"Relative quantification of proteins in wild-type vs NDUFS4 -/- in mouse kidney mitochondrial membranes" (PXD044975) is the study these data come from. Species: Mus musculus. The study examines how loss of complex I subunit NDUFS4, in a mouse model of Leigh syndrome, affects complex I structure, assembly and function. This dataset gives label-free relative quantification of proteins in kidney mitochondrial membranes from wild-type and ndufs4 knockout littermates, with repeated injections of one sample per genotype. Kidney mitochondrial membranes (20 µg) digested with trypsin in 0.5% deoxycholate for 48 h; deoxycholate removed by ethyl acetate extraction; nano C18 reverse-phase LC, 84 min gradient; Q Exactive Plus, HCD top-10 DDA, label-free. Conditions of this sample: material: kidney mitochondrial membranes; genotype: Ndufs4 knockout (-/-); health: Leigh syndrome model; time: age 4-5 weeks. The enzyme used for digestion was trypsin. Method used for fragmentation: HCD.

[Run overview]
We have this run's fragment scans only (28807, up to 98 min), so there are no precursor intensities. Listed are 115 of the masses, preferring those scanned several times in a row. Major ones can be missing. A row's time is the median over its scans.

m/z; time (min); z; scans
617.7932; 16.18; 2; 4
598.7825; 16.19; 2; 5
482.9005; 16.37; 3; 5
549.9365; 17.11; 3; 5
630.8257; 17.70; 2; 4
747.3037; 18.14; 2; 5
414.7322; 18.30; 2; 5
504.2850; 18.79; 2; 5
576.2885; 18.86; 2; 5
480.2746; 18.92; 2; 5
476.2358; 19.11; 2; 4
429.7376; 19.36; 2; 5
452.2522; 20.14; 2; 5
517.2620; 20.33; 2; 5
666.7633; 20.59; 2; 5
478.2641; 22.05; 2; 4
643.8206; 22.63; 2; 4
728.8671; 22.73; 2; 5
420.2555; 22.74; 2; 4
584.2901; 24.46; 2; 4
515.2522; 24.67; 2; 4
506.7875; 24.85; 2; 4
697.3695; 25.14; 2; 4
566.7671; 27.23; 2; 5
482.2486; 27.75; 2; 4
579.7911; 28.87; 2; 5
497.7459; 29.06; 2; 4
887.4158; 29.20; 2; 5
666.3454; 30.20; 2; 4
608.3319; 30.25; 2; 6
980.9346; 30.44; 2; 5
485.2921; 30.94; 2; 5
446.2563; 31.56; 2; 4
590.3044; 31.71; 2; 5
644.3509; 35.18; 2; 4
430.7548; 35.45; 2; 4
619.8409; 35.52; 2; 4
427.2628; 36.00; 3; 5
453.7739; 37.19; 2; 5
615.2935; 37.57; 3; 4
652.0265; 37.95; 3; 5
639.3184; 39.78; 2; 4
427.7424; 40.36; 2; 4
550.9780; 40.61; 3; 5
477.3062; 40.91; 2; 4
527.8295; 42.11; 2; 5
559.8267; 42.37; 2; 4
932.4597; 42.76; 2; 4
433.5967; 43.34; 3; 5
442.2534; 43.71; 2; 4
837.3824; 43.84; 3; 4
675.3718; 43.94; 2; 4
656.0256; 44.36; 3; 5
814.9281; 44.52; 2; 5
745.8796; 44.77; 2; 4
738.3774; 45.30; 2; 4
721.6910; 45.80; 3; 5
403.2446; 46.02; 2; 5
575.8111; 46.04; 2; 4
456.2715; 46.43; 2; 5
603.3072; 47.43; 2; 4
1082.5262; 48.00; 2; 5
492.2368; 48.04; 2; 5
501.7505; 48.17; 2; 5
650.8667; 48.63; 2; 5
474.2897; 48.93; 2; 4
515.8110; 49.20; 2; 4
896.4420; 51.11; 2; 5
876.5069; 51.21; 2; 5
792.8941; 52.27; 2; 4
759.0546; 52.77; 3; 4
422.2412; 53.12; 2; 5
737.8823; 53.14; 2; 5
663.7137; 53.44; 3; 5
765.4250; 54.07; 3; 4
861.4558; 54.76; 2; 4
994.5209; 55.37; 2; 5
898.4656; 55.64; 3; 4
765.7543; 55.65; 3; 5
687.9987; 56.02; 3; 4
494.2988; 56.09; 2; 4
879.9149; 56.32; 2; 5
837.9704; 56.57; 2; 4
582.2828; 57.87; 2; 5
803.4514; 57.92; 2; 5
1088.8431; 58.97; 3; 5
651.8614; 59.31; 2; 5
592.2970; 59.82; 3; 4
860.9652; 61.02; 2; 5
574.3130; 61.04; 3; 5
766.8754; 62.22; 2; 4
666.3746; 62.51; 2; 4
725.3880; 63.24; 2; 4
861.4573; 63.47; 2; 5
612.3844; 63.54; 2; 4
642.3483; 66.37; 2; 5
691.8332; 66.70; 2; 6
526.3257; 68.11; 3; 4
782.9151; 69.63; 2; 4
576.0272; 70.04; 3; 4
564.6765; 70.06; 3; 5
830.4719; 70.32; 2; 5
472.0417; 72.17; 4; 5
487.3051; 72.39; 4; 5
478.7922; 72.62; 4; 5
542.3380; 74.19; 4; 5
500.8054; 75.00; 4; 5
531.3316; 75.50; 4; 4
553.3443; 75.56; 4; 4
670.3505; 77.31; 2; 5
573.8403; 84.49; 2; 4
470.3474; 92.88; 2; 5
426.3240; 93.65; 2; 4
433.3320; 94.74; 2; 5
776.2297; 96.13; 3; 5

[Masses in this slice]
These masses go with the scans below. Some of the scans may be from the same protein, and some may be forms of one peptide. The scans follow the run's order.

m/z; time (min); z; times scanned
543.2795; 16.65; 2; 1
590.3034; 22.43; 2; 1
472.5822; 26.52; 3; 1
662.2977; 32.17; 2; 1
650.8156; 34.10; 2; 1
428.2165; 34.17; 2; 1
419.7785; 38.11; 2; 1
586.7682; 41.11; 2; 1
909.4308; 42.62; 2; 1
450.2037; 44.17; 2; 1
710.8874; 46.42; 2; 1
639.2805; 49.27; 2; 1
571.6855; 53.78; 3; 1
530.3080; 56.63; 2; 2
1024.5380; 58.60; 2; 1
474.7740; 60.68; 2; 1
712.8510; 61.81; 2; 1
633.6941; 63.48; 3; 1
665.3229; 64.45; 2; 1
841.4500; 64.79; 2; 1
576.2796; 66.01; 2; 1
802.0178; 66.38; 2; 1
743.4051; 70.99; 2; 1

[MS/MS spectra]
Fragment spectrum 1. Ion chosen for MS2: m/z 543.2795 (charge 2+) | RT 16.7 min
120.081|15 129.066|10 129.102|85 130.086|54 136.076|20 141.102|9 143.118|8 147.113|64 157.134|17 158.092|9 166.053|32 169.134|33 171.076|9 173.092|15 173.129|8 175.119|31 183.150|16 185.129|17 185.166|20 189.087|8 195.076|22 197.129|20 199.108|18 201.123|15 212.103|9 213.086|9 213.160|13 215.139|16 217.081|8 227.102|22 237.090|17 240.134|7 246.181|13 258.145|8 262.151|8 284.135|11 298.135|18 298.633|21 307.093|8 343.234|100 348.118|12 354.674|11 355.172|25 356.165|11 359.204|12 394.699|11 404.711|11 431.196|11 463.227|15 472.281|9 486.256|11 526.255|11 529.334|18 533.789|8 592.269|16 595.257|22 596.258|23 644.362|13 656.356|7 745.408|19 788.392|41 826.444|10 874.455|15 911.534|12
Assignment: NPETDSVPVK (confident, 99%)
Source protein: Isoleucine--tRNA ligase, mitochondrial (Iars2, Q8BIJ6)
Matched peaks: 343.234 y3; 129.102 y1-18; 147.113 y1; 130.086 y1-17; 195.076 b2-17; 745.408 y7; 529.334 y5; 874.455 y8; 246.181 y2; 644.362 y6; 486.256 y9^2; 212.103 b2

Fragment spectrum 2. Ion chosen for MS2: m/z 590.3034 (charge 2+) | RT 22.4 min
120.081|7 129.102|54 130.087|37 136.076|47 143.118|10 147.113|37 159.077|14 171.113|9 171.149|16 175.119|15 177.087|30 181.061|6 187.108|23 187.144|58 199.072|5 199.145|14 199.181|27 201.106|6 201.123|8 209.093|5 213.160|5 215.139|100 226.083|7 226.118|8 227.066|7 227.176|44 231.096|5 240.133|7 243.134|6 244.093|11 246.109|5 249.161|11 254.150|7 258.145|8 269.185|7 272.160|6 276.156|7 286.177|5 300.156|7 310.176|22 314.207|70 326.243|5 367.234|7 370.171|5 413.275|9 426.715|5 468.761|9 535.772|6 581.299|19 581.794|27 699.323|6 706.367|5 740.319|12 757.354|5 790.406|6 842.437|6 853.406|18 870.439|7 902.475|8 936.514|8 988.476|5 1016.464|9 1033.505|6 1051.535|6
Assignment: QDLDRELYK (confident, 98%)
Source protein: ATP synthase peripheral stalk subunit F6, mitochondrial (Atp5pf, P97450)
Matched peaks: 129.102 y1-18; 136.076 immonium Y; 147.113 y1; 130.087 y1-17; 581.794 prec-17^2; 310.176 y2; 581.299 prec-18^2; 853.406 b7-17; 740.319 b6-17; 244.093 b2; 1016.464 b8-17; 468.761 y7^2; 936.514 y7; 870.439 b7; 226.083 b2-18; 227.066 b2-17; 1051.535 y8; 1033.505 b8; 842.437 a7; 757.354 b6; 370.171 b6-18^2; 426.715 b7-18^2

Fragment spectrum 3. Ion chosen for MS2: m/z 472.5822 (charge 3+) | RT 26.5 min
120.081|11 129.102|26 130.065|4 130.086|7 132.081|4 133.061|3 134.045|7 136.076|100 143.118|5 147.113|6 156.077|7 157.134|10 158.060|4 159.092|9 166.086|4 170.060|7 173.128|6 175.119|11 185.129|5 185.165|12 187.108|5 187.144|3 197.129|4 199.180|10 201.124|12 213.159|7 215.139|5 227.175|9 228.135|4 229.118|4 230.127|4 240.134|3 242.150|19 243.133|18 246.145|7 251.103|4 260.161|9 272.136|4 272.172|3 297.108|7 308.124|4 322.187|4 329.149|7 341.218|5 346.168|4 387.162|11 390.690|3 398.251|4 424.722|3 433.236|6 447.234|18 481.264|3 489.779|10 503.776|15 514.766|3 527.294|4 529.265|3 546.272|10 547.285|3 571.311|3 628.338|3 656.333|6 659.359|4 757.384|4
Assignment: RQIEETLSHFR (probable, 85%)
Source protein: Hexokinase-1 (Hk1, P17710)
Matched peaks: 120.081 immonium F; 175.119 y1; 656.333 b5; 757.384 b6; 322.187 y2; 398.251 b3; 230.127 y3^2; 659.359 y5; 527.294 b4; 628.338 a5

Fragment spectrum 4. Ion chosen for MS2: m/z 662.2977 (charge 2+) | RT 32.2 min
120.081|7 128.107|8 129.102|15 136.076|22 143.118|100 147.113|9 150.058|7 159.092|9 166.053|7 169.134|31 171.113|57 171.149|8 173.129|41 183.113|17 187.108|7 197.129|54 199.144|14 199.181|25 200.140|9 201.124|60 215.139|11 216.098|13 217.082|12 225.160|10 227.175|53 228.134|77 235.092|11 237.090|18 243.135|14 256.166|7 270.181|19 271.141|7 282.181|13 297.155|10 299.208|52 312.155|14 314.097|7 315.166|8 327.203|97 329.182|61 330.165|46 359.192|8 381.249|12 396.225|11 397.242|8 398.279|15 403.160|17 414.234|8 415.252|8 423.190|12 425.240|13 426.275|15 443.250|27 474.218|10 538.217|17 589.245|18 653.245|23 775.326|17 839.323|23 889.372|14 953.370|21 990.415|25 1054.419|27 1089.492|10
Assignment: GIVTNWDDM[Oxidation]EK (confident, 99%)
Source protein: Actin, cytoplasmic 2 (Actg1, P63260) (or a close relative)
Matched peaks: 143.118 a2; 171.113 b2; 1054.419 y8; 990.415 y8-64; 839.323 y6; 653.245 y5; 953.370 y7; 270.181 b3; 589.245 y5-64; 775.326 y6-64; 538.217 y4; 129.102 y1-18; 889.372 y7-64; 423.190 y3; 474.218 y4-64; 1089.492 y9-64; 297.155 int VTN-18; 159.092 immonium W; 147.113 y1; 359.192 y3-64; 315.166 int VTN

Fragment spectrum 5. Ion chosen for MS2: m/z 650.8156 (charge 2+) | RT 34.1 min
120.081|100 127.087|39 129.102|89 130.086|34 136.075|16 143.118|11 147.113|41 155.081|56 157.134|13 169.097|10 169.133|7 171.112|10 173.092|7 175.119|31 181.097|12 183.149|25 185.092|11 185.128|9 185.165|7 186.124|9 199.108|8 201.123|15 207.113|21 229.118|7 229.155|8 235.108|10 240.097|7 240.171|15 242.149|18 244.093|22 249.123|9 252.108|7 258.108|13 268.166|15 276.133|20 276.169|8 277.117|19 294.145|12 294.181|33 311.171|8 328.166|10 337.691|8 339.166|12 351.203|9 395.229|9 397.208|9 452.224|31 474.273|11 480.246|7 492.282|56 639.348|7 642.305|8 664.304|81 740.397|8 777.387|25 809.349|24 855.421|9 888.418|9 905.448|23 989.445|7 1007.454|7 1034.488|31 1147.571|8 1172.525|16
Assignment: KGEMDTFPTFK (confident, 99%)
Source protein: ATP synthase peripheral stalk subunit F6, mitochondrial (Atp5pf, P97450)
Matched peaks: 120.081 immonium F; 129.102 y1-18; 492.282 y4; 147.113 y1; 130.086 y1-17; 294.181 y2; 809.349 b7; 1172.525 y10; 474.273 y4-18; 169.097 b2-17; 395.229 y3; 855.421 y7; 186.124 b2; 642.305 prec-17^2; 740.397 y6; 276.169 y2-18; 311.171 y5-18^2; 639.348 y5; 1007.454 b9; 989.445 b9-18

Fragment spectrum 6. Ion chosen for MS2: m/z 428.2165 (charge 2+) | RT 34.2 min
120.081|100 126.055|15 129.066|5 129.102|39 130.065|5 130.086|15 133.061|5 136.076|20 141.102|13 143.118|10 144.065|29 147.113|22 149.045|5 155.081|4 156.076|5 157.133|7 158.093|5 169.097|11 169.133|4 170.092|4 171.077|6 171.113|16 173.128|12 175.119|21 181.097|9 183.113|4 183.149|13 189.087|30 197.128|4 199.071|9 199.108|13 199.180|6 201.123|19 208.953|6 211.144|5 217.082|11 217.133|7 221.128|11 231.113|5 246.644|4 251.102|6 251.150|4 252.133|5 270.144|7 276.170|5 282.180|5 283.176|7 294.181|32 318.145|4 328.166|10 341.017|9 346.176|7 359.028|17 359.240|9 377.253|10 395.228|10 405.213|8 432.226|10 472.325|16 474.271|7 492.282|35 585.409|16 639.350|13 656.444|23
Compared with scan 5, this peptide measures about 445.20 Da lighter. Recurring here: that scan's y1, y2, y3, y4 and y5.
Assignment: DTFPTFK (confident, 99%)
Source protein: ATP synthase peripheral stalk subunit F6, mitochondrial (Atp5pf, P97450)
Matched peaks: 120.081 immonium F; 129.102 y1-18; 492.282 y4; 294.181 y2; 189.087 a2; 147.113 y1; 130.086 y1-17; 639.350 y5; 217.082 b2; 328.166 int TFP-18; 395.228 y3; 199.071 b2-18; 474.271 y4-18; 346.176 int TFP; 276.170 y2-18; 246.644 y4^2

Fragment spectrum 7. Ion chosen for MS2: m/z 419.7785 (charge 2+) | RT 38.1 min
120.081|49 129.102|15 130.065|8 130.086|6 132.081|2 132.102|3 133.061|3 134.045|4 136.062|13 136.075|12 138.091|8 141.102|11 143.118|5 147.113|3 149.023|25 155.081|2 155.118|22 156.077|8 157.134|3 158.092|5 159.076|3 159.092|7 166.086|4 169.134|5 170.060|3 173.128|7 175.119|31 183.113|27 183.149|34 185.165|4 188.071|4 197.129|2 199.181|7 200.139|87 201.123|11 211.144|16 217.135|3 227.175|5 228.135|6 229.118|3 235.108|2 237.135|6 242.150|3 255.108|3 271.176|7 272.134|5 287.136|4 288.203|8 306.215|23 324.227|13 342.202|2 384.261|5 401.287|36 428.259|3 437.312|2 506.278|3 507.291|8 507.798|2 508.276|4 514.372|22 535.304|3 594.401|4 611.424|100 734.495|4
Assignment: LGGPLLLR (confident, 98%)
Source protein: Growth hormone-inducible transmembrane protein (Ghitm, Q91VC9)
Matched peaks: 611.424 y5; 200.139 a3; 401.287 y3; 183.149 int PL-28; 175.119 y1; 306.215 y5^2; 514.372 y4; 211.144 int PL; 324.227 int PLL; 288.203 y2; 199.181 int LL-28; 271.176 y2-17; 228.135 b3; 384.261 y3-17; 227.175 int LL; 143.118 a2; 158.092 y1-17; 594.401 y5-17; 437.312 int PLLL; 155.081 int GP

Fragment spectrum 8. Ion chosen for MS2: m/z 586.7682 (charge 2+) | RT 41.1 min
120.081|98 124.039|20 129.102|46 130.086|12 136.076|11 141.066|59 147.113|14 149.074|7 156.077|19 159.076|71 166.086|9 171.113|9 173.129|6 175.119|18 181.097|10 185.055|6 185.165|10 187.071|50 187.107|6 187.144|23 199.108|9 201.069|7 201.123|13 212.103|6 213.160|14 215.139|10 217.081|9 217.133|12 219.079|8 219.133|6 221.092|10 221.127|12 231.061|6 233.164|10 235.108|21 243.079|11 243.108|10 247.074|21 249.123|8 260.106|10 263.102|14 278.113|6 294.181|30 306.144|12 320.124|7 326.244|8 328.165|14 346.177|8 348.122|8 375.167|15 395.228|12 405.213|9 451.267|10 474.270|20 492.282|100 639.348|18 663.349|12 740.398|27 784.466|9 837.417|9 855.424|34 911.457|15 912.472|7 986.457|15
Against scan 5, this peptide measures about 128.09 Da lighter. Shared peaks include scan 5's y1, y2, y3, y4, y5, y6 and y7.
Assignment: GEMDTFPTFK (confident, 99%)
Source protein: ATP synthase peripheral stalk subunit F6, mitochondrial (Atp5pf, P97450)
Matched peaks: 492.282 y4; 120.081 immonium F; 159.076 a2; 187.071 b2; 129.102 y1-18; 855.424 y7; 294.181 y2; 740.398 y6; 247.074 int MD; 474.270 y4-18; 639.348 y5; 986.457 y8; 147.113 y1; 328.165 int TFP-18; 221.127 int TF-28; 395.228 y3; 130.086 y1-17; 181.097 int PT-18; 171.113 int PT-28; 837.417 y7-18; 199.108 int PT; 217.081 int DT; 348.122 int MDT; 219.079 int MD-28; 346.177 int TFP; 249.123 int TF

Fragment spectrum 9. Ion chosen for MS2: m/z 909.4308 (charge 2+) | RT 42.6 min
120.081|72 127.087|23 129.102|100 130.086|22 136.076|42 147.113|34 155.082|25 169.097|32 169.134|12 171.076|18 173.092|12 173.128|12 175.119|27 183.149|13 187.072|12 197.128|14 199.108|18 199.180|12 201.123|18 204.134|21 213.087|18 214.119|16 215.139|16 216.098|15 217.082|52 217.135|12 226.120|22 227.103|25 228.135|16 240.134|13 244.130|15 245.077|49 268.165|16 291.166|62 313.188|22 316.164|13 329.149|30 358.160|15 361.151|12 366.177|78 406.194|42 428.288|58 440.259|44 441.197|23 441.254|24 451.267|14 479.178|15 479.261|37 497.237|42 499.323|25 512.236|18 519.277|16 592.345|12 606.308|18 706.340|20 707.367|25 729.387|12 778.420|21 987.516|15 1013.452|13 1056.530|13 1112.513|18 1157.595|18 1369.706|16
Assignment: TDFDKVVDEYSLN[Deamidated]SGK (probable, 90%)
Source protein: Hexokinase-1 (Hk1, P17710)
Matched peaks: 129.102 y1-18; 120.081 immonium F; 291.166 y3; 217.082 b2; 406.194 y4; 136.076 immonium Y; 147.113 y1; 441.197 y8-17^2; 130.086 y1-17; 204.134 y2; 706.340 b6; 1112.513 y10; 606.308 y6; 519.277 y5; 479.178 b4; 1013.452 y9

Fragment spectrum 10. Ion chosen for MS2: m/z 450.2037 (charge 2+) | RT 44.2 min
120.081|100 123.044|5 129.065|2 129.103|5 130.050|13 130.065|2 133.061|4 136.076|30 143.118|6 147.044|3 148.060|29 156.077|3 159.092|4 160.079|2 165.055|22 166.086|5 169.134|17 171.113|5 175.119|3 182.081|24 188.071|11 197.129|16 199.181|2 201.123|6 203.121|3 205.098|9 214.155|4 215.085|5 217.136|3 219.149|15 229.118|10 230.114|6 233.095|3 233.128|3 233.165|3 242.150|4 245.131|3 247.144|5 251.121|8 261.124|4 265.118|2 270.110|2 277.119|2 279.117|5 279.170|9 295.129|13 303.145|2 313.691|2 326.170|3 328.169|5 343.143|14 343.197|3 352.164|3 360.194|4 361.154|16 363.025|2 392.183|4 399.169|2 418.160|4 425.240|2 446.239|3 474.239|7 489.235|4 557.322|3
Assignment: MTQIMFE (probable, 95%)
Source protein: Actin, cytoplasmic 2 (Actg1, P63260) (or a close relative)
Matched peaks: 120.081 immonium F; 148.060 y1; 361.154 b3; 343.143 b3-18; 295.129 y2; 130.050 y1-18; 205.098 a2; 251.121 int MF-28; 474.239 b4; 230.114 int TQ; 279.117 int MF; 215.085 b2-18; 214.155 int QI-28; 242.150 int QI; 245.131 int IM; 343.197 int TQI; 233.095 b2; 217.136 int IM-28; 277.119 y2-18

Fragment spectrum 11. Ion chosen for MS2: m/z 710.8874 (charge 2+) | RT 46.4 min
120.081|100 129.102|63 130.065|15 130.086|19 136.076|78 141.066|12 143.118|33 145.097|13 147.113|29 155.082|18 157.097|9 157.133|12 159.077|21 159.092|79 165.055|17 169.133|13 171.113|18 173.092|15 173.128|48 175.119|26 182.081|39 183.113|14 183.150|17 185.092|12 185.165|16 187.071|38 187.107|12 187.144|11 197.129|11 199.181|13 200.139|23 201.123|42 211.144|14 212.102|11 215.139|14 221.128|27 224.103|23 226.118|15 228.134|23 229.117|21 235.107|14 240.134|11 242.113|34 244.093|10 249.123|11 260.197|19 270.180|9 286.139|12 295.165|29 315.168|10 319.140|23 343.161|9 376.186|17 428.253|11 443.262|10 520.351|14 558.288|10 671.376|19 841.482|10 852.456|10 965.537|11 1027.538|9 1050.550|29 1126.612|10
Assignment: GEVGLLDKTGGVLY (confident, 99%)
Source protein: Peroxisomal sarcosine oxidase (Pipox, Q9D826)
Matched peaks: 136.076 immonium Y; 182.081 y1; 187.071 b2; 295.165 y2; 159.077 a2; 286.139 b3; 965.537 y9; 1126.612 b12; 852.456 y8; 315.168 a4; 343.161 b4; 1027.538 b11

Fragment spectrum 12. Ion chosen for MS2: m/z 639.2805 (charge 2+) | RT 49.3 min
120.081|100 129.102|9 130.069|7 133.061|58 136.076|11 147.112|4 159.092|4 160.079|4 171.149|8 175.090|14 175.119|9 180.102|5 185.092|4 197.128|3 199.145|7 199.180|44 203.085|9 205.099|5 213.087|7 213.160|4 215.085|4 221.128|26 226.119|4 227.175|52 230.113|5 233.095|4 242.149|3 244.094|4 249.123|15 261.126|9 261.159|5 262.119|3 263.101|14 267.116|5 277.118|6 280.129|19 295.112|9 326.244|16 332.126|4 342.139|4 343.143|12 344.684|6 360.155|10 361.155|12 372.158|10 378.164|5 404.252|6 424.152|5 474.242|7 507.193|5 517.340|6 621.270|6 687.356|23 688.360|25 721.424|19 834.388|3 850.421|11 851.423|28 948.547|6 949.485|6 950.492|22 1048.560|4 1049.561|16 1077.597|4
Against scan 10, the neutral mass is about 378.15 Da heavier. Shared peaks include scan 10's b2, b3 and b4.
Assignment: MTQIM[Oxidation]FETFN (confident, 99%)
Source protein: Actin, cytoplasmic 2 (Actg1, P63260) (or a close relative)
Matched peaks: 120.081 immonium F; 133.061 y1; 280.129 y2; 263.101 y2-17; 361.155 b3; 343.143 b3-18; 360.155 int FET-18; 474.242 b4; 621.270 b5; 205.099 a2; 424.152 int M[Oxidation]FE; 378.164 int FET; 215.085 b2-18; 233.095 b2; 262.119 y2-18

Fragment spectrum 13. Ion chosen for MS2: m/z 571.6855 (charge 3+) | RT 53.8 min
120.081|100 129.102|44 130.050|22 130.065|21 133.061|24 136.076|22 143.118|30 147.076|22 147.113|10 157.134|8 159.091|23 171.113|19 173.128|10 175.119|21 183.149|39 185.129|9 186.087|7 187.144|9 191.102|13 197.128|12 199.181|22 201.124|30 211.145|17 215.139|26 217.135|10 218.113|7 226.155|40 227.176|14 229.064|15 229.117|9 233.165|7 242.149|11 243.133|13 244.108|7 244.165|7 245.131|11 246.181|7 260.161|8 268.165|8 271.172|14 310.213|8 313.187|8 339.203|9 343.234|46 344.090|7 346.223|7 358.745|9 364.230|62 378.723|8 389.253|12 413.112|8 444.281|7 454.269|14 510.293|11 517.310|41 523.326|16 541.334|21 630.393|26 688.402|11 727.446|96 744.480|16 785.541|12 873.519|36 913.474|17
Assignment: LLHPLGIELPLQTLR (confident, 99%)
Source protein: Peroxisomal sarcosine oxidase (Pipox, Q9D826)
Matched peaks: 727.446 y6; 364.230 b3; 517.310 y4; 873.519 b8; 630.393 y5; 199.181 a2; 175.119 y1; 744.480 b7; 227.176 b2; 389.253 y3; 510.293 int PLGIE; 339.203 int PLQ; 268.165 int PLG; 346.223 b3-18
Another precursor seems to contribute: IGKLEGWELFPTPKV (3+, m/z 571.99): 171.113 b2; 246.181 y2; 343.234 y3; 444.281 y4; 541.334 b5; 688.402 y6; 913.474 b8

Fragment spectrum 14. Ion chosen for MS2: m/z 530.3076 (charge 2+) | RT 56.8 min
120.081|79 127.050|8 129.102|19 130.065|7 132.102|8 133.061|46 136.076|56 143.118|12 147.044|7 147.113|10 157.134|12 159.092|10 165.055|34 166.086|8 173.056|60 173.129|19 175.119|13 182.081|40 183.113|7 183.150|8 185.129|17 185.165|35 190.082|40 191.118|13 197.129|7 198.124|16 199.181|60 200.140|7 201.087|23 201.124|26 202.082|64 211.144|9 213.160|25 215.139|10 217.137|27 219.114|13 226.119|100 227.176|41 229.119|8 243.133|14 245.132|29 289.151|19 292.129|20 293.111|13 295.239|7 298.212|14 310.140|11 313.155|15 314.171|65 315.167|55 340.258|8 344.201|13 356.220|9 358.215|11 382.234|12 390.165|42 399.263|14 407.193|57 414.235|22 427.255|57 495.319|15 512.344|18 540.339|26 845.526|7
Assignment: ILAELLPQY (confident, 99%)
Source protein: Aldehyde dehydrogenase family 3 member A2 (Aldh3a2, P47740)
Matched peaks: 314.171 int LAE; 199.181 a2; 427.255 b4; 407.193 y3; 136.076 immonium Y; 390.165 y3-17; 227.176 b2; 182.081 y1; 540.339 b5; 292.129 y2-18; 512.344 a5; 399.263 a4; 298.212 b3; 293.111 y2-17; 310.140 y2; 356.220 int ELL

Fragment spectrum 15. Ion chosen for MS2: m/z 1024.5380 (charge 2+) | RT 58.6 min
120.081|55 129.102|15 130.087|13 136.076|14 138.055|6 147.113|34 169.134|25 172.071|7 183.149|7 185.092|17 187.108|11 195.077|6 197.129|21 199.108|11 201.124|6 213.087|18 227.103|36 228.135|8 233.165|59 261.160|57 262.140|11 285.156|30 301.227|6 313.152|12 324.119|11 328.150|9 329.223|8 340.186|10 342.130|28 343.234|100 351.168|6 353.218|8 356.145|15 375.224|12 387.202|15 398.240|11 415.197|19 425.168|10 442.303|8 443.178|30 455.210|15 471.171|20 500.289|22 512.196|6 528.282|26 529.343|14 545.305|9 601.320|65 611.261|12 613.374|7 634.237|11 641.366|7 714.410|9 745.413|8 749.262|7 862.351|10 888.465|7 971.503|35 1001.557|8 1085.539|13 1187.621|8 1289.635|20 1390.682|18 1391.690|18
Against scan 1, the neutral mass is about 962.52 Da heavier. The peaks in common include that scan's y1, y3 and y7.
Assignment: FLLGNLTGFNPETDSVPVK (confident, 99%)
Source protein: Isoleucine--tRNA ligase, mitochondrial (Iars2, Q8BIJ6)
Matched peaks: 343.234 y3; 233.165 a2; 261.160 b2; 120.081 immonium F; 227.103 int PE; 971.503 y9; 147.113 y1; 443.178 int PETD; 285.156 int LGN; 528.282 b5-17; 169.134 int VP-28; 197.129 int VP; 1289.635 y12; 1391.690 y13 isotope; 1390.682 y13; 129.102 y1-18; 1085.539 y10; 130.087 y1-17; 199.108 int PE-28; 398.240 int LLGN; 187.108 int SV; 545.305 b5; 328.150 int PET; 442.303 y4; 745.413 y7; 228.135 int NL; 641.366 b6-17; 172.071 int GN

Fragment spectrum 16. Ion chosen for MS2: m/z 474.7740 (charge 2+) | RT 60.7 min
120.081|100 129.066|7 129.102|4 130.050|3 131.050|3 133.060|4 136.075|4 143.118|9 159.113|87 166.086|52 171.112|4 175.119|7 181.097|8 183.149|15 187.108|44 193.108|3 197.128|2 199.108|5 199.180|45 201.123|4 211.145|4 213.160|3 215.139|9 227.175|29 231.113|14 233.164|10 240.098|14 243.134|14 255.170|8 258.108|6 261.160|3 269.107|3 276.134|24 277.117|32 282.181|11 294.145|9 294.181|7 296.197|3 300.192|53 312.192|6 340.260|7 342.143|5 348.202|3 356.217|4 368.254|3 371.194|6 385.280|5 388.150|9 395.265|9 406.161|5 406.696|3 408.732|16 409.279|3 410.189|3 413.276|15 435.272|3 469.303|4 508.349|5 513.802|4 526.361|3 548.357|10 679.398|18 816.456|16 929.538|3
Assignment: SVLLLEQF (confident, 99%)
Source protein: Peroxisomal sarcosine oxidase (Pipox, Q9D826)
Matched peaks: 120.081 immonium F; 159.113 a2; 300.192 b3; 166.086 y1; 199.180 int LL-28; 187.108 b2; 277.117 y2-17; 227.175 int LL; 276.134 y2-18; 413.276 b4; 240.098 int EQ-18; 243.134 int LE; 282.181 b3-18; 395.265 b4-18; 215.139 int LE-28; 294.145 y2; 340.260 int LLL; 258.108 int EQ; 371.194 int LEQ; 385.280 a4; 406.161 y3-17; 508.349 b5-18; 469.303 int LLLE; 356.217 int LLE; 213.160 int VL; 526.361 b5

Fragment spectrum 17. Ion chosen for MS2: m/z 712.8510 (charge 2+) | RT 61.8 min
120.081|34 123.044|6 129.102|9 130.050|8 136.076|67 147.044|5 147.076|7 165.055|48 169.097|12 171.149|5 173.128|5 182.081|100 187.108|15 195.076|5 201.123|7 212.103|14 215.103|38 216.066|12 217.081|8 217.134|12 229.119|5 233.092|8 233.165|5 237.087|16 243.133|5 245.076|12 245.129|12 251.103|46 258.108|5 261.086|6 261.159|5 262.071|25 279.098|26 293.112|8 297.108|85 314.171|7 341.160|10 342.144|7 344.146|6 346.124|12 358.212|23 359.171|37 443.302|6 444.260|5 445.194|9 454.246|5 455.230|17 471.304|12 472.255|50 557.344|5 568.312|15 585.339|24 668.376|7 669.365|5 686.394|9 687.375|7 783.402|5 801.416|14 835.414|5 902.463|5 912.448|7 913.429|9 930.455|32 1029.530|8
Assignment: NPFLITDEVVDY (confident, 99%)
Source protein: Tripeptidyl-peptidase 1 (Tpp1, O89023)
Matched peaks: 182.081 y1; 297.108 y2; 136.076 immonium Y; 472.255 b4; 215.103 int VD; 359.171 b3; 120.081 immonium F; 930.455 b8; 279.098 y2-18; 585.339 b5; 358.212 int PFL; 455.230 b4-17; 187.108 int VD-28; 568.312 b5-17; 801.416 b7; 212.103 b2; 245.129 int PF; 245.076 int DE; 346.124 int TDE; 217.134 int PF-28; 341.160 b3-18; 913.429 b8-17; 686.394 b6; 445.194 int TDEV; 1029.530 b9; 217.081 int TD; 342.144 b3-17; 912.448 b8-18; 201.123 int EV-28; 668.376 b6-18; 314.171 int VVD; 687.375 int PFLITD; 344.146 int DEV; 233.165 int FL-28; 261.159 int FL; 902.463 a8; 783.402 b7-18; 229.119 int EV; 669.365 b6-17; 557.344 a5; 444.260 a4; 454.246 b4-18; 195.076 b2-17

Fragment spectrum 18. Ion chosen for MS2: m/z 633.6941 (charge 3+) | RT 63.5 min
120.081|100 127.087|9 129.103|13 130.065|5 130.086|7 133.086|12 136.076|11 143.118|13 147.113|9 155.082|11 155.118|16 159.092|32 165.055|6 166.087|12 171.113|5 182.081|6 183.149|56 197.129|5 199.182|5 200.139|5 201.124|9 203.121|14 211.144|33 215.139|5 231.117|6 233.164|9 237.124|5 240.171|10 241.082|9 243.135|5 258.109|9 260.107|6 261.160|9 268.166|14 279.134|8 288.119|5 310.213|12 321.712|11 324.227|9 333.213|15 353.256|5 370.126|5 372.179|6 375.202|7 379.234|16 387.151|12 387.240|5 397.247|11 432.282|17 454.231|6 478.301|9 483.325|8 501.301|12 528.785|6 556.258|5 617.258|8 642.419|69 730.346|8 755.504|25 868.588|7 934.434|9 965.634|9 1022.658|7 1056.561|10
Assignment: VMQEEIFGPILPIVSVK (confident, 99%)
Source protein: Aldehyde dehydrogenase family 3 member A2 (Aldh3a2, P47740)
Matched peaks: 120.081 immonium F; 642.419 y6; 183.149 int PI-28; 211.144 int PI; 755.504 y7; 432.282 y4; 333.213 y3; 203.121 a2; 268.166 int GPI; 129.103 y1-18; 387.151 int QEE; 310.213 int PIV; 321.712 y6^2; 155.082 int GP; 397.247 int PIVS; 127.087 int GP-28; 324.227 int PIL; 934.434 b8; 258.109 int QE; 233.164 int IF-28; 261.160 int IF; 147.113 y1; 965.634 y9; 617.258 b5; 483.325 y9^2; 730.346 b6; 868.588 y8; 1022.658 y10; 130.086 y1-17; 372.179 int EEI; 260.107 int MQ; 231.117 b2; 243.135 int EI; 215.139 int EI-28

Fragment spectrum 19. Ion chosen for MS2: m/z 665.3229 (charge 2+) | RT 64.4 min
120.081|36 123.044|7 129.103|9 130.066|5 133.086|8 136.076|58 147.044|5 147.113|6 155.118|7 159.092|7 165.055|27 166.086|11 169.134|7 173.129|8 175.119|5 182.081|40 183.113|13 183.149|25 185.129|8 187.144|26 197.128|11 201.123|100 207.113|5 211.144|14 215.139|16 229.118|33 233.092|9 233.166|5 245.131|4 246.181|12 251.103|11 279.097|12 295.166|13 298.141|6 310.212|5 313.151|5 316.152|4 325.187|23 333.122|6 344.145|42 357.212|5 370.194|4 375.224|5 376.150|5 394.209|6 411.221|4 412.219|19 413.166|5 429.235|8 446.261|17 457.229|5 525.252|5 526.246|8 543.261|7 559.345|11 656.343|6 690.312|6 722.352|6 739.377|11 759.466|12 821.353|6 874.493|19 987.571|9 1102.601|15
Assignment: YDPINSMLTIY (probable, 90%)
Source protein: Growth hormone-inducible transmembrane protein (Ghitm, Q91VC9)
Matched peaks: 136.076 immonium Y; 182.081 y1; 295.166 y2; 279.097 b2; 251.103 a2; 690.312 b6; 821.353 b7; 376.150 b3

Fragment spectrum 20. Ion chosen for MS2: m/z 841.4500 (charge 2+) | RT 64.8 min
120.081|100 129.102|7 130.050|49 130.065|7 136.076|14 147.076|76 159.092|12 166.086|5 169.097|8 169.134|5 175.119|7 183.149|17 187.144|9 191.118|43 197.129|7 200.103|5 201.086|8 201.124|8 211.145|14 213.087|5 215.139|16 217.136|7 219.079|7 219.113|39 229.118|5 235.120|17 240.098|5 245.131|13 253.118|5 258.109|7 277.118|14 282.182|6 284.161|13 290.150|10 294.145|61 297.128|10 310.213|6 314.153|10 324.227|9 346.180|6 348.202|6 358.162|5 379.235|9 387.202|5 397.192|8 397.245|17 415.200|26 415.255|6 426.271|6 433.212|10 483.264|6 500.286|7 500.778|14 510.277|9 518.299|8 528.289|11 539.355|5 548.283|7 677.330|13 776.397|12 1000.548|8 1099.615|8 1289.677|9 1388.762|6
Assignment: AFAPILPHLAEEVFQ (confident, 99%)
Source protein: Isoleucine--tRNA ligase, mitochondrial (Iars2, Q8BIJ6)
Matched peaks: 120.081 immonium F; 147.076 y1; 294.145 y2; 130.050 y1-17; 191.118 a2; 219.113 b2; 183.149 int PI-28; 235.120 int PH; 211.145 int PI; 277.118 y2-17; 290.150 b3; 324.227 int PIL; 1289.677 b12; 201.086 int AE; 169.097 int AP; 201.124 int EV-28; 548.283 int PHLAE; 500.286 b5; 348.202 int LPH; 1388.762 b13; 282.182 int API; 387.202 b4; 229.118 int EV; 358.162 int EEV

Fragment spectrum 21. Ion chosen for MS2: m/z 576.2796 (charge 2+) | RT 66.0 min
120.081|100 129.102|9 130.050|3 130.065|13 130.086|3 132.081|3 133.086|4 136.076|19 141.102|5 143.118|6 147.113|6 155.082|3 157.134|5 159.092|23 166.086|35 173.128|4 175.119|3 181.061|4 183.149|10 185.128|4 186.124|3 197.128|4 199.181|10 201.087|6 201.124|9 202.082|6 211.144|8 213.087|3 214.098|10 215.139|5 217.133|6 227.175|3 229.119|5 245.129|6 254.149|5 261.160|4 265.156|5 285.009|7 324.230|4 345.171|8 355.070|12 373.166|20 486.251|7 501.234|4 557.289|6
Assignment: WWIAESNVF (confident, 98%)
Source protein: Isoleucine--tRNA ligase, mitochondrial (Iars2, Q8BIJ6)
Matched peaks: 120.081 immonium F; 166.086 y1; 159.092 immonium W; 373.166 b2; 345.171 a2; 486.251 b3; 557.289 b4; 201.087 int AE; 202.082 int SN; 265.156 y2; 157.134 int IA-28; 185.128 int IA

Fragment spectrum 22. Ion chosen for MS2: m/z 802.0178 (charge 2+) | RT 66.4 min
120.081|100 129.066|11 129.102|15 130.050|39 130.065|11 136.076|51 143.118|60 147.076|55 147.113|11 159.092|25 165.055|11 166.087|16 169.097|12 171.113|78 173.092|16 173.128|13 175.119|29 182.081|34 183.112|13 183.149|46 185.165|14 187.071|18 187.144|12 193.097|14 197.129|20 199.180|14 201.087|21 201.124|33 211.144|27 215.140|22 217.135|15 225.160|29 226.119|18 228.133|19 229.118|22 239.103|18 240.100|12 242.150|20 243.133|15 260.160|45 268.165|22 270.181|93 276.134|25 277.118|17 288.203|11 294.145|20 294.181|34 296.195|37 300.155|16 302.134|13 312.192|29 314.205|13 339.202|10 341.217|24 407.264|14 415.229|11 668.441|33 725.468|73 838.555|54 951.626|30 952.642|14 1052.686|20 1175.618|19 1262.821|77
Assignment: AVVAPLTILGGPLLLR (confident, 99%)
Source protein: Growth hormone-inducible transmembrane protein (Ghitm, Q91VC9)
Matched peaks: 270.181 b3; 171.113 b2; 1262.821 y12; 725.468 y7; 143.118 a2; 838.555 y8; 294.181 int PLT-18; 668.441 y6; 951.626 y9; 312.192 int PLT; 175.119 y1; 341.217 b4; 268.165 int VAP; 1052.686 y10; 228.133 int LGG; 288.203 y2

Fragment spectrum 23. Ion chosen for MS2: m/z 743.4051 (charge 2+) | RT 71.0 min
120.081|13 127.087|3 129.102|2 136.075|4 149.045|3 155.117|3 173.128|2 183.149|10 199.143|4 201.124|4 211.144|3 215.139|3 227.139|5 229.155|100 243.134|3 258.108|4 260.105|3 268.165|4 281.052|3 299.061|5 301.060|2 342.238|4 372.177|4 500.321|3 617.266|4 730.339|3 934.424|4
Relative to scan 18, the neutral mass is about 413.26 Da lighter. The peaks in common include scan 18's b5, b6 and b8. Shifted by that mass: scan 18's y6 to 229.155 (y2 here), y7 to 342.238 (y3 here).
Assignment: VMQEEIFGPILPI (probable, 90%)
Source protein: Aldehyde dehydrogenase family 3 member A2 (Aldh3a2, P47740) (or a close relative)
Matched peaks: 229.155 y2; 120.081 immonium F; 268.165 int GPI; 342.238 y3; 617.266 b5; 934.424 b8; 372.177 int EEI; 258.108 int QE; 260.105 int MQ; 211.144 y2-18; 730.339 b6; 243.134 int EI; 215.139 int EI-28

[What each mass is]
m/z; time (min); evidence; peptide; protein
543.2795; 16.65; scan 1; NPETDSVPVK; Iars2
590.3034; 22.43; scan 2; QDLDRELYK; Atp5pf
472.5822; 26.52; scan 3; RQIEETLSHFR; Hk1
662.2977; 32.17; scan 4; GIVTNWDDM[Oxidation]EK; Actg1 (or a close relative)
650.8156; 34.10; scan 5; KGEMDTFPTFK; Atp5pf
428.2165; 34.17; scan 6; DTFPTFK; Atp5pf
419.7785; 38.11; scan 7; LGGPLLLR; Ghitm
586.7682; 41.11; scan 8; GEMDTFPTFK; Atp5pf
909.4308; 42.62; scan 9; TDFDKVVDEYSLN[Deamidated]SGK; Hk1
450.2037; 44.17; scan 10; MTQIMFE; Actg1 (or a close relative)
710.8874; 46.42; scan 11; GEVGLLDKTGGVLY; Pipox
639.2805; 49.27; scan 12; MTQIM[Oxidation]FETFN; Actg1 (or a close relative)
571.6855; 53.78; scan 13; LLHPLGIELPLQTLR; Pipox
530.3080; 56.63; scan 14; ILAELLPQY; Aldh3a2
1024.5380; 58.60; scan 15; FLLGNLTGFNPETDSVPVK; Iars2
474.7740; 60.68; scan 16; SVLLLEQF; Pipox
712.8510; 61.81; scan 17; NPFLITDEVVDY; Tpp1
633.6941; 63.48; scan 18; VMQEEIFGPILPIVSVK; Aldh3a2
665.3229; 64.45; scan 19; YDPINSMLTIY; Ghitm
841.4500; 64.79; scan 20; AFAPILPHLAEEVFQ; Iars2
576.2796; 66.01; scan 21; WWIAESNVF; Iars2
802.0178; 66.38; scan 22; AVVAPLTILGGPLLLR; Ghitm
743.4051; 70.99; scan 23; VMQEEIFGPILPI; Aldh3a2 (or a close relative)

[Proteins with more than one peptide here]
- Scans 1, 15, 20 and 21: 4 peptides of Isoleucine--tRNA ligase, mitochondrial (Iars2, Q8BIJ6). These scans cover residues 698-706, 732-750 and 833-847 of its 1012 residues.
- Scans 2, 5, 6 and 8: 4 peptides of ATP synthase peripheral stalk subunit F6, mitochondrial (Atp5pf, P97450). These scans cover residues 69-77 and 84-94 of its 108 residues.
- Scans 3 and 9: 2 peptides of Hexokinase-1 (Hk1, P17710). These scans cover residues 524-534 and 779-794 of its 974 residues.
- Scans 4, 10 and 12: 3 peptides of Actin, cytoplasmic 2 (Actg1, P63260). These scans cover residues 74-84 and 119-128 of its 375 residues. Each could also come from a close relative.
- Scans 7, 19 and 22: 3 peptides of Growth hormone-inducible transmembrane protein (Ghitm, Q91VC9). These scans cover residues 203-218 and 314-324 of its 346 residues.
- Scans 11, 13 and 16: 3 peptides of Peroxisomal sarcosine oxidase (Pipox, Q9D826). These scans cover residues 32-39, 137-150 and 209-223 of its 390 residues.
- Scans 14, 18 and 23: 3 peptides of Aldehyde dehydrogenase family 3 member A2 (Aldh3a2, P47740). These scans cover residues 146-154 and 327-343 of its 484 residues. 1 of the peptides could also come from a close relative.